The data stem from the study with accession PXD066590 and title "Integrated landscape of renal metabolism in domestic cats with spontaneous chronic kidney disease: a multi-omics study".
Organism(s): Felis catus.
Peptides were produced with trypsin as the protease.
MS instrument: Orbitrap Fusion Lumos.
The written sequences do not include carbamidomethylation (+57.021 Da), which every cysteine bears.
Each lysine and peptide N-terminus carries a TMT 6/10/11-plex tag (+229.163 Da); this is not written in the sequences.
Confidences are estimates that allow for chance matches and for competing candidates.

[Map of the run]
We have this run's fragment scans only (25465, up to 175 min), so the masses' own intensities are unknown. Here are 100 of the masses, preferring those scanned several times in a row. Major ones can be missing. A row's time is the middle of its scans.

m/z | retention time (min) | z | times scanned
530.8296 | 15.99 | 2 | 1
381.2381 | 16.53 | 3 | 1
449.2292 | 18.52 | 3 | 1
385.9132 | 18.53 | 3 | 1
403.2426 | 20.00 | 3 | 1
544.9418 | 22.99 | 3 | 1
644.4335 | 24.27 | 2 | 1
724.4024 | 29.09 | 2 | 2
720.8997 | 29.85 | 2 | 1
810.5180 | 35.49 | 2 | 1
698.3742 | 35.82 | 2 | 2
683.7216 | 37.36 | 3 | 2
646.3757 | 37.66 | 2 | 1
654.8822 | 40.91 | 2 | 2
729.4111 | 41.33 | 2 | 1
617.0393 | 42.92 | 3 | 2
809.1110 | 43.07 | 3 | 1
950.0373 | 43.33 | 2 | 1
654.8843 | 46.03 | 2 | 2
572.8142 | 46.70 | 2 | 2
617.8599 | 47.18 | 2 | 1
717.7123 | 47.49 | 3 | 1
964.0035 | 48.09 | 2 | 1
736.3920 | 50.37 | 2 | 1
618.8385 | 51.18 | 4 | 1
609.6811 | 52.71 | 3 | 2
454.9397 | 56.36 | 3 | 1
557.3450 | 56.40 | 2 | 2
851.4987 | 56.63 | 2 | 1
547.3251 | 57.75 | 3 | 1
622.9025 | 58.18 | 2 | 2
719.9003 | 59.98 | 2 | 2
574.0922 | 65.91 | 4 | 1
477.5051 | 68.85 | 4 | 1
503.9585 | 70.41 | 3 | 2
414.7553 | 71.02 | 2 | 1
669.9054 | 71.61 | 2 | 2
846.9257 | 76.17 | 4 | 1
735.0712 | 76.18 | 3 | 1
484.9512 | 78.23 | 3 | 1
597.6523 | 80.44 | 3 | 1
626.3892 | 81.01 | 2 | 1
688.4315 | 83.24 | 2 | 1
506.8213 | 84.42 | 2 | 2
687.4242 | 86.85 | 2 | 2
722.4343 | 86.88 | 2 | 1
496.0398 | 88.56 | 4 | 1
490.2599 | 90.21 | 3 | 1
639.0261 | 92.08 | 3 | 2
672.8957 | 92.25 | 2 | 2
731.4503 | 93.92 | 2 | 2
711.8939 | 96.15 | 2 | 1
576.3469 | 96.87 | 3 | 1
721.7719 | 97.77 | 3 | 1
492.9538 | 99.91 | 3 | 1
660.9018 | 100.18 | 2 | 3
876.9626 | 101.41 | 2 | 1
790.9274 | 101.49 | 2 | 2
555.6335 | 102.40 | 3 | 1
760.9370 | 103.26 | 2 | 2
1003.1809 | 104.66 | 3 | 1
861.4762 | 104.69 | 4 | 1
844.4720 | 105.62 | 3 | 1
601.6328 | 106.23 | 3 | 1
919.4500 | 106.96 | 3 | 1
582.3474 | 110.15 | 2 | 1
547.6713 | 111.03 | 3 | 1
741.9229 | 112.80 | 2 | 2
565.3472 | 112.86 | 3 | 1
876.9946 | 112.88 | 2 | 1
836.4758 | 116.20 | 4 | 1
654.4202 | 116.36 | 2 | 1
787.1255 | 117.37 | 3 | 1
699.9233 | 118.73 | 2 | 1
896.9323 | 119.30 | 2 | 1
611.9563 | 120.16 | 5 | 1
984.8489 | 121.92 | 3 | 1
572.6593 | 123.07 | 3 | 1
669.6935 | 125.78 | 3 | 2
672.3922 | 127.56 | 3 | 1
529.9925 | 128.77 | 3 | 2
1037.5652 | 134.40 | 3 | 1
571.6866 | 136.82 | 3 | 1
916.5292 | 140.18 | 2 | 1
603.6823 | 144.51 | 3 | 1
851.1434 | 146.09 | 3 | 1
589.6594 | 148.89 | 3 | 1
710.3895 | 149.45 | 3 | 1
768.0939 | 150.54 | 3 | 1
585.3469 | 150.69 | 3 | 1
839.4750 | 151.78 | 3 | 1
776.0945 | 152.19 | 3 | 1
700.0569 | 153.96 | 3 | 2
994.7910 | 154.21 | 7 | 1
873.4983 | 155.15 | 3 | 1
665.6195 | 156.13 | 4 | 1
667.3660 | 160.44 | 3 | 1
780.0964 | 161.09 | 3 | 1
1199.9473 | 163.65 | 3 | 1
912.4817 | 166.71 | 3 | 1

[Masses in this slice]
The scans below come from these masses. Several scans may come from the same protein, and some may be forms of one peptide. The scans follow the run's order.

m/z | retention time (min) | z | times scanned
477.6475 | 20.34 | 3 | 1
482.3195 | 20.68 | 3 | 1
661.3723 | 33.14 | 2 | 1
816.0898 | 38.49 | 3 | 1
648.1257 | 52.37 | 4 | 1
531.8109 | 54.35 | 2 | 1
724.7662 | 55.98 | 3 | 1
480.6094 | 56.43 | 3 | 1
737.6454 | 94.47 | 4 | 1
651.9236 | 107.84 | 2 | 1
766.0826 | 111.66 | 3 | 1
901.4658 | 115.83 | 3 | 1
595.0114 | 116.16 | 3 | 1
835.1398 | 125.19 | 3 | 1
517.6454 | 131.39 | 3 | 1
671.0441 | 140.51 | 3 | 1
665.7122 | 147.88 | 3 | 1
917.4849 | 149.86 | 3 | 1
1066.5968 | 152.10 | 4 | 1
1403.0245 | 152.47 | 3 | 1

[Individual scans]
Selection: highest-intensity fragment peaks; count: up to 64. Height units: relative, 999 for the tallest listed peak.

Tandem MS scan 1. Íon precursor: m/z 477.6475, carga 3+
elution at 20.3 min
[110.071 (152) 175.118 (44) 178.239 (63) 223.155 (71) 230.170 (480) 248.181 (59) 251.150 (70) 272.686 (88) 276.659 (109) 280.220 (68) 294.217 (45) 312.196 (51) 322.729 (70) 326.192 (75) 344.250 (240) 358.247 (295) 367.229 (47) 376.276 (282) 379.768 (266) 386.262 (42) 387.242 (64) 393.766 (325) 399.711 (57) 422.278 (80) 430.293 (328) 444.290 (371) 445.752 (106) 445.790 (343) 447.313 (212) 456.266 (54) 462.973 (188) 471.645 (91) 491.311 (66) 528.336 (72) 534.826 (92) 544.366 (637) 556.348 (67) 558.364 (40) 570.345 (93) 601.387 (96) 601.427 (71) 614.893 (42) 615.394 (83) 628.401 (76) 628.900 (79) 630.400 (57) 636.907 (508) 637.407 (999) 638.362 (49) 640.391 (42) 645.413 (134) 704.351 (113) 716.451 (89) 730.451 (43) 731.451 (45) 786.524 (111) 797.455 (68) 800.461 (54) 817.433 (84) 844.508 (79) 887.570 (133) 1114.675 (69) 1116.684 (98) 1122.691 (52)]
Proposed peptide: KGAATPAK (confidence 99%)
Protein: Nucleolin (NCL, A0ABI7ZIZ4)
What each peak is: 230.17 -> whole tag, 272.69 -> y3 2+, 294.22 -> b1 2+, 322.73 -> b2 2+, 358.25 -> b3 2+, 376.28 -> y1, 393.77 -> b4 2+, 444.29 -> b5 2+, 447.31 -> y2, 471.65 -> precursor-H2O 3+, 528.34 -> b7 2+, 544.37 -> y3, 645.41 -> y4, 716.45 -> y5, 786.52 -> b4, 844.51 -> y7, 887.57 -> b5

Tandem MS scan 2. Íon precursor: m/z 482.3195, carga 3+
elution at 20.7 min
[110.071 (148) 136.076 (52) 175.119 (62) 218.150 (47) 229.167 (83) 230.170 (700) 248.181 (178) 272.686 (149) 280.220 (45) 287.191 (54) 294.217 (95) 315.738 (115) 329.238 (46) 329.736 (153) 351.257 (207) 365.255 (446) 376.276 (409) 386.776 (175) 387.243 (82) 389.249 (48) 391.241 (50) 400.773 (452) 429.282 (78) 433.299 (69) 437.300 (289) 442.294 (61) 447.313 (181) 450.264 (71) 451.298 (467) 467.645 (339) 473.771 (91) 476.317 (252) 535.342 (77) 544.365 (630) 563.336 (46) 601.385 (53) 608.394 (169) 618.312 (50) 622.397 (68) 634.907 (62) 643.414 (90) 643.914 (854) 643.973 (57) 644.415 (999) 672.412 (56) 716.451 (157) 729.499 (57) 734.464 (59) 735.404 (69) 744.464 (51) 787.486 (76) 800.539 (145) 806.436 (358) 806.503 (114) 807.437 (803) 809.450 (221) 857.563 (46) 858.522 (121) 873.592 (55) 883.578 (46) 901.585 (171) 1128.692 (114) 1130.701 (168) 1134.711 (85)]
Proposed peptide: KAAATPAK (confidence 99%)
Protein: Nucleolin (NCL, A0ABI7ZIZ4)
What each peak is: 230.17 -> whole tag, 272.69 -> y3 2+, 294.22 -> b1 2+, 329.74 -> b2 2+, 365.26 -> b3 2+, 376.28 -> y1, 400.77 -> b4 2+, 442.29 -> b5-H2O 2+, 447.31 -> y2, 451.30 -> b5 2+, 476.32 -> precursor-H2O 3+, 535.34 -> b7 2+, 544.37 -> y3, 716.45 -> y5, 729.50 -> b3, 787.49 -> y6, 800.54 -> b4, 858.52 -> y7, 873.59 -> a5, 883.58 -> b5-H2O, 901.59 -> b5

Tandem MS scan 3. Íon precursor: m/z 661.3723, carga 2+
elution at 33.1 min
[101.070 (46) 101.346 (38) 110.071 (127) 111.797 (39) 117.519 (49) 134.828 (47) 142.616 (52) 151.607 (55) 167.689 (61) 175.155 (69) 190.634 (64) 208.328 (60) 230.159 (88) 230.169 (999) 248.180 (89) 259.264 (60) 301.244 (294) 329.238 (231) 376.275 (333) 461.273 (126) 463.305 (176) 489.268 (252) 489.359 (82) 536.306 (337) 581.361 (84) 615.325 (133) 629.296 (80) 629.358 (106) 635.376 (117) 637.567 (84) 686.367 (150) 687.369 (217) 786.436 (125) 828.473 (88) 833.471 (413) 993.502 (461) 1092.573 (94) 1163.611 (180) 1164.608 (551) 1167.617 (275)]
Proposed peptide: VCPTVCK (confidence 99%)
Protein: Tyrosine-protein kinase receptor (INSR, A0ABI7YJR5)
What each peak is: 230.17 -> whole tag, 301.24 -> a1, 329.24 -> b1, 376.28 -> y1, 461.27 -> a2, 489.27 -> b2, 536.31 -> y2, 635.38 -> y3, 687.37 -> b4, 786.44 -> b5, 833.47 -> y5, 993.50 -> y6

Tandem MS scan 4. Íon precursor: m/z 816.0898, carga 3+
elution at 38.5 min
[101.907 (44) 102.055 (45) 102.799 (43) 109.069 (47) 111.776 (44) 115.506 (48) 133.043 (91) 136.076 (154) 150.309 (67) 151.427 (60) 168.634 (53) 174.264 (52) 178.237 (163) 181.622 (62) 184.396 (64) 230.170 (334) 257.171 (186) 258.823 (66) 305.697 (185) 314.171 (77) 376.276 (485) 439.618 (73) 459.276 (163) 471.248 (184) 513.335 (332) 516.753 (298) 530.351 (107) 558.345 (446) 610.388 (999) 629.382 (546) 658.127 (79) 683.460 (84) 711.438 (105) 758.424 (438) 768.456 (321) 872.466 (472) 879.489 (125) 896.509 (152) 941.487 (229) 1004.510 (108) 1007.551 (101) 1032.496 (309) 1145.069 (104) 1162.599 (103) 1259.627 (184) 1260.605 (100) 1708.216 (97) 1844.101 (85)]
Proposed peptide: AASVAENCINYQQGTPHK (confidence 99%)
Protein: Cystatin LXN-type domain-containing protein (LXN, A0ABI7WYP2)
What each peak is: 102.06 -> immonium E, 133.04 -> immonium C(cam), 136.08 -> immonium Y, 230.17 -> whole tag, 257.17 -> y2 2+, 305.70 -> y3 2+, 376.28 -> y1, 459.28 -> b3, 513.34 -> y2, 530.35 -> a4, 558.35 -> b4, 610.39 -> y3, 629.38 -> b5, 711.44 -> y4, 758.42 -> b6, 768.46 -> y5, 872.47 -> b7, 879.49 -> y6-NH3, 896.51 -> y6, 1004.51 -> a8, 1007.55 -> y7-NH3, 1032.50 -> b8, 1259.63 -> b10

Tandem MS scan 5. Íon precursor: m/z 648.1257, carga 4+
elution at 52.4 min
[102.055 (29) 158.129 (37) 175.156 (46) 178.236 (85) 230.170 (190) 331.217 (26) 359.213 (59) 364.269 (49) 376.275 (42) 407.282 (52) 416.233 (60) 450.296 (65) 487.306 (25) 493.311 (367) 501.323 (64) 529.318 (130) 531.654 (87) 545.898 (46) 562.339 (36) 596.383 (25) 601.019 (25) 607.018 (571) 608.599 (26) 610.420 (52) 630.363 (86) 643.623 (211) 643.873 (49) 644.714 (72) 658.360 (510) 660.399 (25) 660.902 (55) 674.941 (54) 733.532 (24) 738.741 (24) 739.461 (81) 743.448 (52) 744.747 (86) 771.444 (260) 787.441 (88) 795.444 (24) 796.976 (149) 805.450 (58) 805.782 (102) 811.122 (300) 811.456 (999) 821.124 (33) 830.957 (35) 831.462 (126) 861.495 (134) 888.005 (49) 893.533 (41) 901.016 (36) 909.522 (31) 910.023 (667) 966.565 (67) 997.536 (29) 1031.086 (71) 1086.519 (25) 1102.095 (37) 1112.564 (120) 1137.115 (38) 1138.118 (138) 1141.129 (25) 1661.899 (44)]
Proposed peptide: EGLELPEDEEEKKK (confidence 99%)
Protein: Heat shock protein 90 alpha family class A member 1 (HSP90AA1, A0ABI7XXT9)
What each peak is: 102.06 -> immonium E, 230.17 -> whole tag, 331.22 -> a1, 359.21 -> b1, 364.27 -> y3 3+, 376.28 -> y1, 407.28 -> y4 3+, 416.23 -> b2, 450.30 -> y5 3+, 487.31 -> int EK, 493.31 -> y6 3+, 501.32 -> a3, 529.32 -> b3, 531.65 -> y7 3+, 545.90 -> y3 2+, 607.02 -> y9 3+, 610.42 -> y4 2+, 630.36 -> a4, 643.62 -> precursor-H2O 4+, 643.87 -> precursor-NH3 4+, 644.71 -> y10 3+, 658.36 -> b4, 674.94 -> y5 2+, 733.53 -> y2, 738.74 -> b13 3+, 739.46 -> y6 2+, 743.45 -> a5, 771.44 -> b5, 796.98 -> y7 2+, 861.50 -> y8 2+, 901.02 -> y9-H2O 2+, 910.02 -> y9 2+, 966.57 -> y10 2+, 997.54 -> b7, 1031.09 -> y11 2+, 1112.56 -> b8

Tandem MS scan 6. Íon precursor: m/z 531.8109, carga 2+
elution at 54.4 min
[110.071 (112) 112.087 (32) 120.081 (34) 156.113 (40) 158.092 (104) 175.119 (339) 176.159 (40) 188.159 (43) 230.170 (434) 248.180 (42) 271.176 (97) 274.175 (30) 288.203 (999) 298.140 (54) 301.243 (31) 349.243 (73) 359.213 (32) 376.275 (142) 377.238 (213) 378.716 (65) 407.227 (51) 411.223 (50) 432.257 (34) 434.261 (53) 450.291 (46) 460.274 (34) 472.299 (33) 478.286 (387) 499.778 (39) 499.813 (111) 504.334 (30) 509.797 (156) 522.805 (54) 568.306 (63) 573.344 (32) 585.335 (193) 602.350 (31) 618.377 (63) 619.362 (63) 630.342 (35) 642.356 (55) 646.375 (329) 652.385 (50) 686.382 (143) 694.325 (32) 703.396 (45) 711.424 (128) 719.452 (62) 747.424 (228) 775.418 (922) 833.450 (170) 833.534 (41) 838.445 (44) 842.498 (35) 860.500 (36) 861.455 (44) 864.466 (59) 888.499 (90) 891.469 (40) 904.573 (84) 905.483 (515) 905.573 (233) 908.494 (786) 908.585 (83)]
Proposed peptide: none found

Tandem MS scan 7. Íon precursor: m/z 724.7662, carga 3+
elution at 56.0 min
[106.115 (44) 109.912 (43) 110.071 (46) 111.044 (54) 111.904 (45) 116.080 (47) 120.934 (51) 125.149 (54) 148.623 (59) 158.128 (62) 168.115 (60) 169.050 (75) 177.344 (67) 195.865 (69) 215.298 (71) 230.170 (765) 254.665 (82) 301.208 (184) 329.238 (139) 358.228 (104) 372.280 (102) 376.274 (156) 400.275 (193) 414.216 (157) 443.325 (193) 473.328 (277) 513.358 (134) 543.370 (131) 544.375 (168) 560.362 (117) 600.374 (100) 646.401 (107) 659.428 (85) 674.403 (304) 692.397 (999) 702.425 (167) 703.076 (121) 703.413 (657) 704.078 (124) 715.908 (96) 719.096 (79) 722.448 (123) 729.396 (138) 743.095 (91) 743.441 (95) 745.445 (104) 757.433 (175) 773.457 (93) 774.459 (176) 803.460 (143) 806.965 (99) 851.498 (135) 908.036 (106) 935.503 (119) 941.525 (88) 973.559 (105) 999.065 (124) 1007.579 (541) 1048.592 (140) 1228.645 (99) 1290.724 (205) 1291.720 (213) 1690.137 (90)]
Proposed peptide: QIEELKGQEVSPK (confidence 99%)
Protein: Ubiquitin carboxyl-terminal hydrolase (UCHL1, A0ABI7ZPN9)
What each peak is: 230.17 -> whole tag, 358.23 -> b1, 376.27 -> y1, 473.33 -> y2, 560.36 -> y3, 600.37 -> b6 2+, 659.43 -> y4, 719.10 -> precursor-NH3 3+, 722.45 -> y9 2+, 729.40 -> b4, 757.43 -> b9 2+, 806.97 -> b10 2+, 851.50 -> y11 2+, 908.04 -> y12 2+, 973.56 -> y7

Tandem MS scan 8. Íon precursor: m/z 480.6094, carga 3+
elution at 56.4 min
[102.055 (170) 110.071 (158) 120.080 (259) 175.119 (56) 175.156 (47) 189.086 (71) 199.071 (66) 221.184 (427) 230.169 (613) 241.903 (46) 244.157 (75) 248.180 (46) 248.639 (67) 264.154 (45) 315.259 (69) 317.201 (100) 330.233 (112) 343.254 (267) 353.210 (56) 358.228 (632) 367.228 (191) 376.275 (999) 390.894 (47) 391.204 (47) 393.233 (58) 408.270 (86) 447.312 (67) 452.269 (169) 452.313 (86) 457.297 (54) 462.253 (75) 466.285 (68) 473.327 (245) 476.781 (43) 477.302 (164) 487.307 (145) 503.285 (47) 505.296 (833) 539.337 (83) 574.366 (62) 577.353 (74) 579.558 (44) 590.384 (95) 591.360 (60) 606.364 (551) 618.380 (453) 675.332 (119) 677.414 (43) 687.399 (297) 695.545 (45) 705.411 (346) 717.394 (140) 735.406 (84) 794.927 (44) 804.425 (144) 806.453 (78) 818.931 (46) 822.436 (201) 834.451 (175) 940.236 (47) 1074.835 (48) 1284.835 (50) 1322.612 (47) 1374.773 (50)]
Proposed peptide: QFLSETEK (confidence 99%)
Protein: Ubiquitin carboxyl-terminal hydrolase (UCHL1, A0ABI7ZPN9)
What each peak is: 102.06 -> immonium E, 120.08 -> immonium F, 230.17 -> whole tag, 244.16 -> y2-H2O 2+, 330.23 -> a1, 358.23 -> b1, 376.28 -> y1, 477.30 -> a2, 487.31 -> y2-H2O, 505.30 -> b2, 590.38 -> a3, 606.36 -> y3, 618.38 -> b3, 677.41 -> a4, 687.40 -> b4-H2O, 705.41 -> b4, 717.39 -> y4-H2O, 735.41 -> y4, 804.43 -> y5-H2O, 806.45 -> a5, 822.44 -> y5, 834.45 -> b5

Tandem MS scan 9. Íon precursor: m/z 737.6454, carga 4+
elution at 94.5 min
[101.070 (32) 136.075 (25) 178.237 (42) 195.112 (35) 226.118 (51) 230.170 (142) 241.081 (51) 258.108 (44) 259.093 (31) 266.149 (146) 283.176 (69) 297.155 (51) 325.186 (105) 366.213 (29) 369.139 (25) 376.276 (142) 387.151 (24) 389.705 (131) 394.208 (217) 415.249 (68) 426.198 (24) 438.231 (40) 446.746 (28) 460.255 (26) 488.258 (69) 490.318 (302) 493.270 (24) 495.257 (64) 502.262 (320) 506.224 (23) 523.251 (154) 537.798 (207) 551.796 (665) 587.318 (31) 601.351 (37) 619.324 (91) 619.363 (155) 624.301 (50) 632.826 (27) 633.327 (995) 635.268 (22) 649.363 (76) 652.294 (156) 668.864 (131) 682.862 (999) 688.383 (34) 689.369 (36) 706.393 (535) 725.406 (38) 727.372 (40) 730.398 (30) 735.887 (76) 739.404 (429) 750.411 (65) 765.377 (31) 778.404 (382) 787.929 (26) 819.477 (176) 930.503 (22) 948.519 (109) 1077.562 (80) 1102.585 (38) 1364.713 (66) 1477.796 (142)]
Proposed peptide: GQPHEPQVYVLPPAQEELSENK (confidence 99%)
Protein: Ig-like domain-containing protein (A0ABI7Y1J8)
What each peak is: 101.07 -> immonium Q, 136.08 -> immonium Y, 195.11 -> int PP, 226.12 -> int QP, 230.17 -> whole tag, 241.08 -> int EE-H2O, 258.11 -> int QE, 259.09 -> int EE, 266.15 -> int PPA, 297.16 -> int PAQ, 325.19 -> b4 2+, 369.14 -> int QEE-H2O, 376.28 -> y1, 387.15 -> int QEE, 389.71 -> b5 2+, 394.21 -> int PPAQ, 415.25 -> b2, 426.20 -> int PAQE, 438.23 -> b6 2+, 490.32 -> y2, 502.26 -> b7 2+, 523.25 -> int PPAQE, 551.80 -> b8 2+, 587.32 -> int PQVYV, 601.35 -> y3-H2O, 619.36 -> y3, 633.33 -> b9 2+, 649.36 -> b4, 652.29 -> int PPAQEE, 682.86 -> b10 2+, 688.38 -> y4-H2O, 689.37 -> y4-NH3, 706.39 -> y4, 727.37 -> y11-NH3 2+, 730.40 -> b11-H2O 2+, 735.89 -> y11 2+, 739.40 -> b11 2+, 750.41 -> a5, 778.40 -> b5, 787.93 -> b12 2+, 819.48 -> y5, 930.50 -> y6-H2O, 948.52 -> y6, 1077.56 -> y7, 1102.59 -> b8, 1364.71 -> b10, 1477.80 -> b11

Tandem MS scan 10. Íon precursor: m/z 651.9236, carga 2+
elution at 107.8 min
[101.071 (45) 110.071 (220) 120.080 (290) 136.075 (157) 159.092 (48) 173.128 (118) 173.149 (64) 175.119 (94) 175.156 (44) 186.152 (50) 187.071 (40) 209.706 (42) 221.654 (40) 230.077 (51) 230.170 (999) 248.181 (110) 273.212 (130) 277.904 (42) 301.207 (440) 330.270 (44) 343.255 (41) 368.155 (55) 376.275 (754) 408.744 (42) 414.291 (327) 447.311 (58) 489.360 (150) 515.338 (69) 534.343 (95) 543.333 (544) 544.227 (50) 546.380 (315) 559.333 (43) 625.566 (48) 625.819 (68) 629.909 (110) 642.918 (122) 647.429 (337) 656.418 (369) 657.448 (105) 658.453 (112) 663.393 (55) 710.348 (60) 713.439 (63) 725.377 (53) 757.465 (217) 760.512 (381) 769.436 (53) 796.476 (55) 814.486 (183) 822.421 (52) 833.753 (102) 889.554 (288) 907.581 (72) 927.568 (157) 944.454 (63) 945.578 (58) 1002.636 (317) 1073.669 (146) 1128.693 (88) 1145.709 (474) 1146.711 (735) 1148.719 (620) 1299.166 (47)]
Proposed peptide: ALELTGLK (confidence 99%)
Protein: Nucleolin (NCL, A0ABI7ZIZ4)
What each peak is: 230.17 -> whole tag, 273.21 -> a1, 301.21 -> b1, 376.28 -> y1, 414.29 -> b2, 489.36 -> y2, 515.34 -> a3, 543.33 -> b3, 546.38 -> y3, 642.92 -> precursor-H2O 2+, 647.43 -> y4, 656.42 -> b4, 757.47 -> b5, 760.51 -> y5, 796.48 -> b6-H2O, 814.49 -> b6, 889.55 -> y6, 927.57 -> b7, 1002.64 -> y7

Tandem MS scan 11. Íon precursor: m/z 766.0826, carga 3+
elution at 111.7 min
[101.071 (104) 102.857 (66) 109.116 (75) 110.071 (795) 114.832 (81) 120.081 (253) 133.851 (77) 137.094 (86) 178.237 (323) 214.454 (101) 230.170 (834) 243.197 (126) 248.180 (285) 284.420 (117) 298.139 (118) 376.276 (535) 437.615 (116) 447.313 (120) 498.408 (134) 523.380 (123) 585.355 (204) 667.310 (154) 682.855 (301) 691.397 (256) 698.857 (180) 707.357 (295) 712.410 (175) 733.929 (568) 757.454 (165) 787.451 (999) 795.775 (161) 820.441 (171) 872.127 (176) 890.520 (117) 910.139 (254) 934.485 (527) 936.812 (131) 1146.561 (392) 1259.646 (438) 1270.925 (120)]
Proposed peptide: SNFELNPDLHLPAENK (confidence 99%)
Protein: Nardilysin convertase (NRDC, A0ABI7Y192)
What each peak is: 110.07 -> immonium H, 120.08 -> immonium F, 230.17 -> whole tag, 298.14 -> int PAE, 376.28 -> y1, 698.86 -> b10 2+, 707.36 -> b4, 787.45 -> y5, 820.44 -> b5, 934.49 -> b6, 1146.56 -> b8, 1259.65 -> b9

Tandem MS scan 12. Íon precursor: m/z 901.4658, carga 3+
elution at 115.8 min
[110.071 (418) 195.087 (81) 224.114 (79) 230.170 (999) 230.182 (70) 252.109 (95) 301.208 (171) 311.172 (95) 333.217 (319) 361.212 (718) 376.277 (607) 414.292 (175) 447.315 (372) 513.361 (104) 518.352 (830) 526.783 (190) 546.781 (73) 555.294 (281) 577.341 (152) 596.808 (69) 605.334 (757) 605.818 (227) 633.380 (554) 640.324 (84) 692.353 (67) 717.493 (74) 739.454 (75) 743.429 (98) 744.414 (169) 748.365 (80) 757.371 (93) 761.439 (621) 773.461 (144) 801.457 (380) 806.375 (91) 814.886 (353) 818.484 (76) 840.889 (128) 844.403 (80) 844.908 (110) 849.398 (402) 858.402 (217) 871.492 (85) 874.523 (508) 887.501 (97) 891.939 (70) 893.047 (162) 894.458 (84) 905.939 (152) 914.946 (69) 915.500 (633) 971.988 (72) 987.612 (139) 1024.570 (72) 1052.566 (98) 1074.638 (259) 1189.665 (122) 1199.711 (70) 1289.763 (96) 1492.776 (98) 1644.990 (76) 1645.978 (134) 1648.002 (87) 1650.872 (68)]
Proposed peptide: MPFPVNHGTSSEDSLLQDAAK (confidence 99%)
Protein: Ubiquitin carboxyl-terminal hydrolase (UCHL1, A0ABI7ZPN9)
What each peak is: 110.07 -> immonium H, 195.09 -> int HG, 224.11 -> int NH-CO, 230.17 -> whole tag, 252.11 -> int NH, 311.17 -> int PVN, 333.22 -> a1, 361.21 -> b1, 376.28 -> y1, 447.32 -> y2, 518.35 -> y3, 526.78 -> b7 2+, 546.78 -> b8-NH3 2+, 555.29 -> b8 2+, 577.34 -> a3, 596.81 -> b9-H2O 2+, 605.33 -> b3, 605.82 -> b9 2+, 633.38 -> y4, 640.32 -> b10-H2O 2+, 692.35 -> int PFPVNH, 743.43 -> y5-H2O, 744.41 -> y5-NH3, 748.37 -> b12-H2O 2+, 757.37 -> b12 2+, 761.44 -> y5, 773.46 -> a5, 801.46 -> b5, 806.38 -> b13-NH3 2+, 814.89 -> b13 2+, 849.40 -> b14-H2O 2+, 858.40 -> b14 2+, 874.52 -> y6, 887.50 -> a6, 894.46 -> y15 2+, 905.94 -> b15-H2O 2+, 914.95 -> b15 2+, 915.50 -> b6, 987.61 -> y7, 1024.57 -> a7, 1052.57 -> b7, 1074.64 -> y8, 1189.67 -> y9, 1492.78 -> y12

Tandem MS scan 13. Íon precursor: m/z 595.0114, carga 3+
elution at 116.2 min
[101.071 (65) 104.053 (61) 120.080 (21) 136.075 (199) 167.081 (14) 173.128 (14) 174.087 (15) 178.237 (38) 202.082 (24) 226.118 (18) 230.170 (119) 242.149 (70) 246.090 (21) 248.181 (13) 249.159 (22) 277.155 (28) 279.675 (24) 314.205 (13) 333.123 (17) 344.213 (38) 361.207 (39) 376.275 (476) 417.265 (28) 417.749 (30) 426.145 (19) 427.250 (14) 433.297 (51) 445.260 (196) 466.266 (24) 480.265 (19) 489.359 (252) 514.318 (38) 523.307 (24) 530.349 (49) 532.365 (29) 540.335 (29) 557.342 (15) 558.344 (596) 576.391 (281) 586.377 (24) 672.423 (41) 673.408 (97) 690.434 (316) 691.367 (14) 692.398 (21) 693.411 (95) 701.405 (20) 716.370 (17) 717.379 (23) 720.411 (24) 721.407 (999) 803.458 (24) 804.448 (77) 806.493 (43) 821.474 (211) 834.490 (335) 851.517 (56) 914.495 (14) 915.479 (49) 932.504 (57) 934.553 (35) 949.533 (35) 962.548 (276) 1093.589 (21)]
Proposed peptide: NTLYLQMNSLK (confidence 98%)
Protein: Ig-like domain-containing protein (A0ABI7Y1J8)
What each peak is: 101.07 -> immonium Q, 104.05 -> immonium M, 136.08 -> immonium Y, 174.09 -> int NS-CO, 202.08 -> int NS, 230.17 -> whole tag, 242.15 -> int LQ, 246.09 -> int MN, 249.16 -> int LY-CO, 277.16 -> int LY, 333.12 -> int MNS, 344.21 -> b1, 376.28 -> y1, 417.27 -> a2, 427.25 -> b2-H2O, 445.26 -> b2, 466.27 -> y6-H2O 2+, 489.36 -> y2, 530.35 -> a3, 540.34 -> b3-H2O, 558.34 -> b3, 576.39 -> y3, 672.42 -> y4-H2O, 673.41 -> y4-NH3, 690.43 -> y4, 693.41 -> a4, 720.41 -> y10 2+, 721.41 -> b4, 803.46 -> y5-H2O, 804.45 -> y5-NH3, 806.49 -> a5, 821.47 -> y5, 834.49 -> b5, 932.50 -> y6-NH3, 934.55 -> a6, 949.53 -> y6, 962.55 -> b6, 1093.59 -> b7

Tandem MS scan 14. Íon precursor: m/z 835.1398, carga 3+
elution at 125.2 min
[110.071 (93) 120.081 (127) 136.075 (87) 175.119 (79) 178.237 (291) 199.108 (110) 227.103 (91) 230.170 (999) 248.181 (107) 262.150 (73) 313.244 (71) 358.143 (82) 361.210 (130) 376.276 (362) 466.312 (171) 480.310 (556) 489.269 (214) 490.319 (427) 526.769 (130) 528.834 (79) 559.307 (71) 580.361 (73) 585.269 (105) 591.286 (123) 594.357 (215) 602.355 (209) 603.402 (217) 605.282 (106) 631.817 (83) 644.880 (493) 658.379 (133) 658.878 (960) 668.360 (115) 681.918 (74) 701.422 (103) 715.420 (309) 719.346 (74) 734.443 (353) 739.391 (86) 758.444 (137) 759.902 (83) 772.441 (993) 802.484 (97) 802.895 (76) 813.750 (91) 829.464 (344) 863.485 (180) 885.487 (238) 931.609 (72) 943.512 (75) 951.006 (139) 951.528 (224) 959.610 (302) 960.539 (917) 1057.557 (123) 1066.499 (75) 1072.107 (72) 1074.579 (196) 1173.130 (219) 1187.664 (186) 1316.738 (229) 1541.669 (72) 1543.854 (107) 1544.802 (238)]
Proposed peptide: MQLKPMEINPEMLNK (confidence 99%)
Protein: Ubiquitin carboxyl-terminal hydrolase (UCHL1, A0ABI7ZPN9)
What each peak is: 199.11 -> int PE-CO, 227.10 -> int PE, 230.17 -> whole tag, 358.14 -> int PME, 361.21 -> b1, 376.28 -> y1, 480.31 -> b4 2+, 489.27 -> b2, 490.32 -> y2, 528.83 -> b5 2+, 585.27 -> int PMEIN, 594.36 -> b6 2+, 602.36 -> b3, 603.40 -> y3, 658.88 -> b7 2+, 715.42 -> b8 2+, 734.44 -> y4, 772.44 -> b9 2+, 829.46 -> precursor-NH3 3+, 863.49 -> y5, 885.49 -> b11 2+, 943.51 -> y6-NH3, 951.01 -> b12 2+, 951.53 -> y12 2+, 959.61 -> b4, 960.54 -> y6, 1057.56 -> y7-NH3, 1072.11 -> y14 2+, 1074.58 -> y7, 1187.66 -> y8, 1316.74 -> b7, 1544.80 -> y11

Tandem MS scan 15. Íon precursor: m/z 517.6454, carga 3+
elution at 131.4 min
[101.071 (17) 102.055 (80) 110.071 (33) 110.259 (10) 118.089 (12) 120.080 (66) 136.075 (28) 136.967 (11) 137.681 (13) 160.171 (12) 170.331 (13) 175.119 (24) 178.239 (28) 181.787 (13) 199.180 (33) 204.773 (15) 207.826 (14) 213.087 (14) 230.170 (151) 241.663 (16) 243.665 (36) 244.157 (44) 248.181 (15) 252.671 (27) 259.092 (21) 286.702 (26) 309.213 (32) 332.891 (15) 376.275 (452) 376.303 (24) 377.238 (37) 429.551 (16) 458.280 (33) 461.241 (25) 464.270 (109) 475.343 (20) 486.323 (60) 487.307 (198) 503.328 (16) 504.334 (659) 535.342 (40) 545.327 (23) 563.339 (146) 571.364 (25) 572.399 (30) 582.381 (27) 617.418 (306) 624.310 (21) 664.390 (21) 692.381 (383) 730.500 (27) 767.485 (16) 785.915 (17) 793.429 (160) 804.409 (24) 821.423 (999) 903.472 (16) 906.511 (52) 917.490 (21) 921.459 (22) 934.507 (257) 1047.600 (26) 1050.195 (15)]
Proposed peptide: FSVEEIIQK (confidence 99%)
Protein: Cystatin LXN-type domain-containing protein (LXN, A0ABI7WYP2)
What each peak is: 101.07 -> immonium Q, 102.06 -> immonium E, 120.08 -> immonium F, 230.17 -> whole tag, 244.16 -> y2-NH3 2+, 252.67 -> y2 2+, 259.09 -> int EE, 309.21 -> y3 2+, 376.28 -> y1, 377.24 -> b1, 464.27 -> b2, 486.32 -> y2-H2O, 487.31 -> y2-NH3, 504.33 -> y2, 535.34 -> a3, 545.33 -> b3-H2O, 563.34 -> b3, 617.42 -> y3, 664.39 -> a4, 692.38 -> b4, 730.50 -> y4, 793.43 -> a5, 821.42 -> b5, 906.51 -> a6, 934.51 -> b6, 1047.60 -> b7

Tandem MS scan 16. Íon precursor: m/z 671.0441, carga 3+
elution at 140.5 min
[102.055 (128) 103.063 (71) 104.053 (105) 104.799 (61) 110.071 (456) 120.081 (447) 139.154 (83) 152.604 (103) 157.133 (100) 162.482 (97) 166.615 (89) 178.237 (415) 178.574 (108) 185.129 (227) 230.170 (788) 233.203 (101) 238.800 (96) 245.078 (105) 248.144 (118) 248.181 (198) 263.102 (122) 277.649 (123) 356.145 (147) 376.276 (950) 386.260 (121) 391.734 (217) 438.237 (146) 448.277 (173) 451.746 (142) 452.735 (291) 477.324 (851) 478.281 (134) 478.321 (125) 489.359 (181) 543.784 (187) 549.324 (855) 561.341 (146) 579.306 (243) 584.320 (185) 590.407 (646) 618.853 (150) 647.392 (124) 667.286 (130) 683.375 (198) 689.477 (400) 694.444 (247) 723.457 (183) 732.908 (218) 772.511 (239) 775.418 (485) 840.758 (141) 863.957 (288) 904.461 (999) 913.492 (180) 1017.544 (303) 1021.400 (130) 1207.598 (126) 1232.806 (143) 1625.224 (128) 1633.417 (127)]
Proposed peptide: TFAPEEISAM[Oxidation]VLTK (confidence 99%)
Protein: 78 kDa glucose-regulated protein (HSPA5, A0ABI7ZXH2)
What each peak is: 102.06 -> immonium E, 104.05 -> immonium M, 120.08 -> immonium F, 230.17 -> whole tag, 356.15 -> int PEE, 376.28 -> y1, 477.32 -> y2, 478.28 -> b2, 549.32 -> b3, 590.41 -> y3, 618.85 -> y9 2+, 683.38 -> y10 2+, 689.48 -> y4, 772.51 -> y5-CH4SO, 775.42 -> b5, 904.46 -> b6, 1017.54 -> b7

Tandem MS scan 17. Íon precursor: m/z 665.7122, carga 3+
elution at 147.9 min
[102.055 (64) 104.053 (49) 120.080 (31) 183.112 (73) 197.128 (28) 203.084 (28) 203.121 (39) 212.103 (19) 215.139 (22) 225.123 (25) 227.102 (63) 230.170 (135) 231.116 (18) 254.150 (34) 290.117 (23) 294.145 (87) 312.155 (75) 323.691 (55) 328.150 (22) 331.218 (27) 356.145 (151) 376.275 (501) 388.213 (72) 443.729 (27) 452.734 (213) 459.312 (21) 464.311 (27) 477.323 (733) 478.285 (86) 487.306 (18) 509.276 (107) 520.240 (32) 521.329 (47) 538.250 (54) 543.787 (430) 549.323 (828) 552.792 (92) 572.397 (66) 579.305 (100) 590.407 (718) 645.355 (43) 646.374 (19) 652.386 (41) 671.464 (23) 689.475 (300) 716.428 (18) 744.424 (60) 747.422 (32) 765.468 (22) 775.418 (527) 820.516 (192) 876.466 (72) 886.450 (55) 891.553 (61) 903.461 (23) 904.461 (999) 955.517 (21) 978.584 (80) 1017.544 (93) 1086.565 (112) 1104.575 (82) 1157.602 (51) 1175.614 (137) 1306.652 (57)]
Relative to scan 16, this peptide measures about 16.00 Da lighter. The peaks in common include scan 16's b3, b5, b6, b7, y1, y2, y3 and y4.
Proposed peptide: TFAPEEISAMVLTK (confidence 99%)
Protein: 78 kDa glucose-regulated protein (HSPA5, A0ABI7ZXH2)
What each peak is: 102.06 -> immonium E, 104.05 -> immonium M, 120.08 -> immonium F, 197.13 -> int LT-H2O, 203.08 -> int AM, 203.12 -> int MV-CO, 215.14 -> int LT, 227.10 -> int PE, 230.17 -> whole tag, 231.12 -> int MV, 290.12 -> int SAM, 331.22 -> b1, 356.15 -> int PEE, 376.28 -> y1, 459.31 -> y2-H2O, 477.32 -> y2, 478.29 -> b2, 521.33 -> a3, 549.32 -> b3, 572.40 -> y3-H2O, 590.41 -> y3, 646.37 -> b4, 671.46 -> y4-H2O, 689.48 -> y4, 747.42 -> a5, 775.42 -> b5, 820.52 -> y5, 876.47 -> a6, 886.45 -> b6-H2O, 891.55 -> y6, 904.46 -> b6, 978.58 -> y7, 1017.54 -> b7, 1086.57 -> b8-H2O, 1104.58 -> b8, 1157.60 -> b9-H2O, 1175.61 -> b9, 1306.65 -> b10

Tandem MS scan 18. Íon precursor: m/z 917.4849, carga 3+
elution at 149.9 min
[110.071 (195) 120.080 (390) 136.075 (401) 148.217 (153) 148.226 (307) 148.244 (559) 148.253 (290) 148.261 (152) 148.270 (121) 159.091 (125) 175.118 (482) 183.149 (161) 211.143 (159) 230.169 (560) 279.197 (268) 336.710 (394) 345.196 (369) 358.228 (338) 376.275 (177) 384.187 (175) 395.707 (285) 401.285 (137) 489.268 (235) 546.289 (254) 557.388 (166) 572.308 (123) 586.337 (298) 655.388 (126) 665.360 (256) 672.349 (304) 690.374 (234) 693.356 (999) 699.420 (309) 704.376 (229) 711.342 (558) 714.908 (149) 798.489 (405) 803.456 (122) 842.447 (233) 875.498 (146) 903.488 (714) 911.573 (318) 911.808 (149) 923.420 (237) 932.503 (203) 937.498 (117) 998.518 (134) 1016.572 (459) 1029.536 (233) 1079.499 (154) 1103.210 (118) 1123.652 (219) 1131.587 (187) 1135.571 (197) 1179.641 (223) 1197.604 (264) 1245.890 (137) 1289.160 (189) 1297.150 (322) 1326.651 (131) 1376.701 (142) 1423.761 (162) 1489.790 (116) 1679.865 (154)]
Proposed peptide: QMGFPLIYVEAEQVEDDRLLR (confidence 99%)
Protein: Aminopeptidase (NPEPPS, A0ABI7XWW4)
What each peak is: 120.08 -> immonium F, 136.08 -> immonium Y, 175.12 -> y1, 183.15 -> int PL-CO, 211.14 -> int PL, 230.17 -> whole tag, 279.20 -> y4 2+, 336.71 -> y5 2+, 358.23 -> b1, 401.29 -> y3, 489.27 -> b2, 546.29 -> b3, 557.39 -> y4, 572.31 -> y9 2+, 655.39 -> y5-NH3, 665.36 -> a4, 672.35 -> y11 2+, 693.36 -> b4, 875.50 -> a6, 903.49 -> b6, 911.81 -> precursor-NH3 3+, 998.52 -> y8-NH3, 1016.57 -> b7, 1029.54 -> y17 2+, 1131.59 -> y19 2+, 1179.64 -> b8, 1326.65 -> y11-NH3

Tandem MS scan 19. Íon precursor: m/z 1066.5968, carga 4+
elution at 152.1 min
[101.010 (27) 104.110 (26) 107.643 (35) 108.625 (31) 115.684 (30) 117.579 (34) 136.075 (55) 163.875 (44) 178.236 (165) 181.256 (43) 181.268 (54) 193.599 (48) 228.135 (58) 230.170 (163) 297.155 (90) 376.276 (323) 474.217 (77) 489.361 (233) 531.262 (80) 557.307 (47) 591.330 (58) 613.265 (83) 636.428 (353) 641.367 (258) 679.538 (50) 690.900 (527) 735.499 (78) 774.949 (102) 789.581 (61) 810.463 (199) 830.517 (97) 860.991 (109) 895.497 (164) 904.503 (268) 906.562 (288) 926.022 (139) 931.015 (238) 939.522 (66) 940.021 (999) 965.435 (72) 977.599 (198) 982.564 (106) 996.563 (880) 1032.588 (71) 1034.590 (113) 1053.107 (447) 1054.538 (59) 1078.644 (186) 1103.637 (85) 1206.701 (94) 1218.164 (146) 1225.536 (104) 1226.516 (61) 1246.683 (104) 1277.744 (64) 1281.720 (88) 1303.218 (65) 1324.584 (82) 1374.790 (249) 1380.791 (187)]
Proposed peptide: FAAEEFKVPAATSAIITNDGIGINPAQTAGNVFLK (confidence 99%)
Protein: Ubiquitin-fold modifier 1 (RAB31, A0ABI7ZQ74)
What each peak is: 228.14 -> int IN, 230.17 -> whole tag, 297.16 -> int PAQ, 376.28 -> y1, 489.36 -> y2, 636.43 -> y3, 641.37 -> b7 2+, 690.90 -> b8 2+, 735.50 -> y4, 774.95 -> b10 2+, 810.46 -> b11 2+, 860.99 -> b12 2+, 895.50 -> b13-H2O 2+, 904.50 -> b13 2+, 906.56 -> y6, 931.02 -> b14-H2O 2+, 940.02 -> b14 2+, 977.60 -> y7, 996.56 -> b15 2+, 1053.11 -> b16 2+, 1078.64 -> y8, 1103.64 -> b17 2+, 1206.70 -> y9, 1218.16 -> b19 2+, 1246.68 -> b20 2+, 1277.74 -> y10, 1281.72 -> b7, 1303.22 -> b21 2+, 1374.79 -> y11, 1380.79 -> b8

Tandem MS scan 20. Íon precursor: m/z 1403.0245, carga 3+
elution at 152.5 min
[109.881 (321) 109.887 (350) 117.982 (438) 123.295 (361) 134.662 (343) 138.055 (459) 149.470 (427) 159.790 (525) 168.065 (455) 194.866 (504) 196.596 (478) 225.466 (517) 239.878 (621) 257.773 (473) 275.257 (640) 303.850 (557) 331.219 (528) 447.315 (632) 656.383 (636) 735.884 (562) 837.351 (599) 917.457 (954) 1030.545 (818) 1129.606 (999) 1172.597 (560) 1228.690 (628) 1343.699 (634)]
Proposed peptide: TPEVTCLVVDLGPDDSDVQITWFVDNTEM[Oxidation]HTAK (confidence 90%)
Protein: a variant or close relative of Ig-like domain-containing protein (A0ABI7Y1J8)
What each peak is: 331.22 -> b1, 447.32 -> y2, 656.38 -> b4, 917.46 -> b6, 1030.55 -> b7, 1129.61 -> b8, 1228.69 -> b9, 1343.70 -> b10

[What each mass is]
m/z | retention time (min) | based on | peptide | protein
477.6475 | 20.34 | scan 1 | KGAATPAK | NCL
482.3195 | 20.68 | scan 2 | KAAATPAK | NCL
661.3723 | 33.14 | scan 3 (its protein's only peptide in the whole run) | VCPTVCK | INSR (rests on one peptide)
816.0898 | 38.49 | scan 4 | AASVAENCINYQQGTPHK | LXN
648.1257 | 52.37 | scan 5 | EGLELPEDEEEKKK | HSP90AA1
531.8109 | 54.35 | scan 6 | no label | -
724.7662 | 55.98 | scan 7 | QIEELKGQEVSPK | UCHL1
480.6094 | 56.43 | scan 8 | QFLSETEK | UCHL1
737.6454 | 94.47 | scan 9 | GQPHEPQVYVLPPAQEELSENK | Ig-like domain-containing protein (A0ABI7Y1J8)
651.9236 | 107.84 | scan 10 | ALELTGLK | NCL
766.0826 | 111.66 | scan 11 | SNFELNPDLHLPAENK | NRDC
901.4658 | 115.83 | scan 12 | MPFPVNHGTSSEDSLLQDAAK | UCHL1
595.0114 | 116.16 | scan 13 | NTLYLQMNSLK | Ig-like domain-containing protein (A0ABI7Y1J8)
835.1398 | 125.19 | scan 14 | MQLKPMEINPEMLNK | UCHL1
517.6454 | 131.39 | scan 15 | FSVEEIIQK | LXN
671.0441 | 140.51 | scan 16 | TFAPEEISAM[Oxidation]VLTK | HSPA5
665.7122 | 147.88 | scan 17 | TFAPEEISAMVLTK | HSPA5
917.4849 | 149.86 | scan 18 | QMGFPLIYVEAEQVEDDRLLR | NPEPPS
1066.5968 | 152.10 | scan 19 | FAAEEFKVPAATSAIITNDGIGINPAQTAGNVFLK | RAB31
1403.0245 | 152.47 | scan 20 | TPEVTCLVVDLGPDDSDVQITWFVDNTEM[Oxidation]HTAK | a variant or close relative of Ig-like domain-containing protein (A0ABI7Y1J8)

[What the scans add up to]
- Scans 1, 2 and 10: 3 peptides of Nucleolin (NCL, A0ABI7ZIZ4). These scans cover residues 94-101, 164-171 and 407-414 of its 754 residues.
- Scans 4 and 15: 2 peptides of Cystatin LXN-type domain-containing protein (LXN, A0ABI7WYP2). These scans cover residues 13-30 and 56-64 of its 222 residues.
- Scans 7, 8, 12 and 14: 4 peptides of Ubiquitin carboxyl-terminal hydrolase (UCHL1, A0ABI7ZPN9). These scans cover residues 125-139, 190-202, 240-247 and 303-323 of its 347 residues.
- Scans 9, 13 and 20: 3 peptides of Ig-like domain-containing protein (A0ABI7Y1J8) or of its close relatives.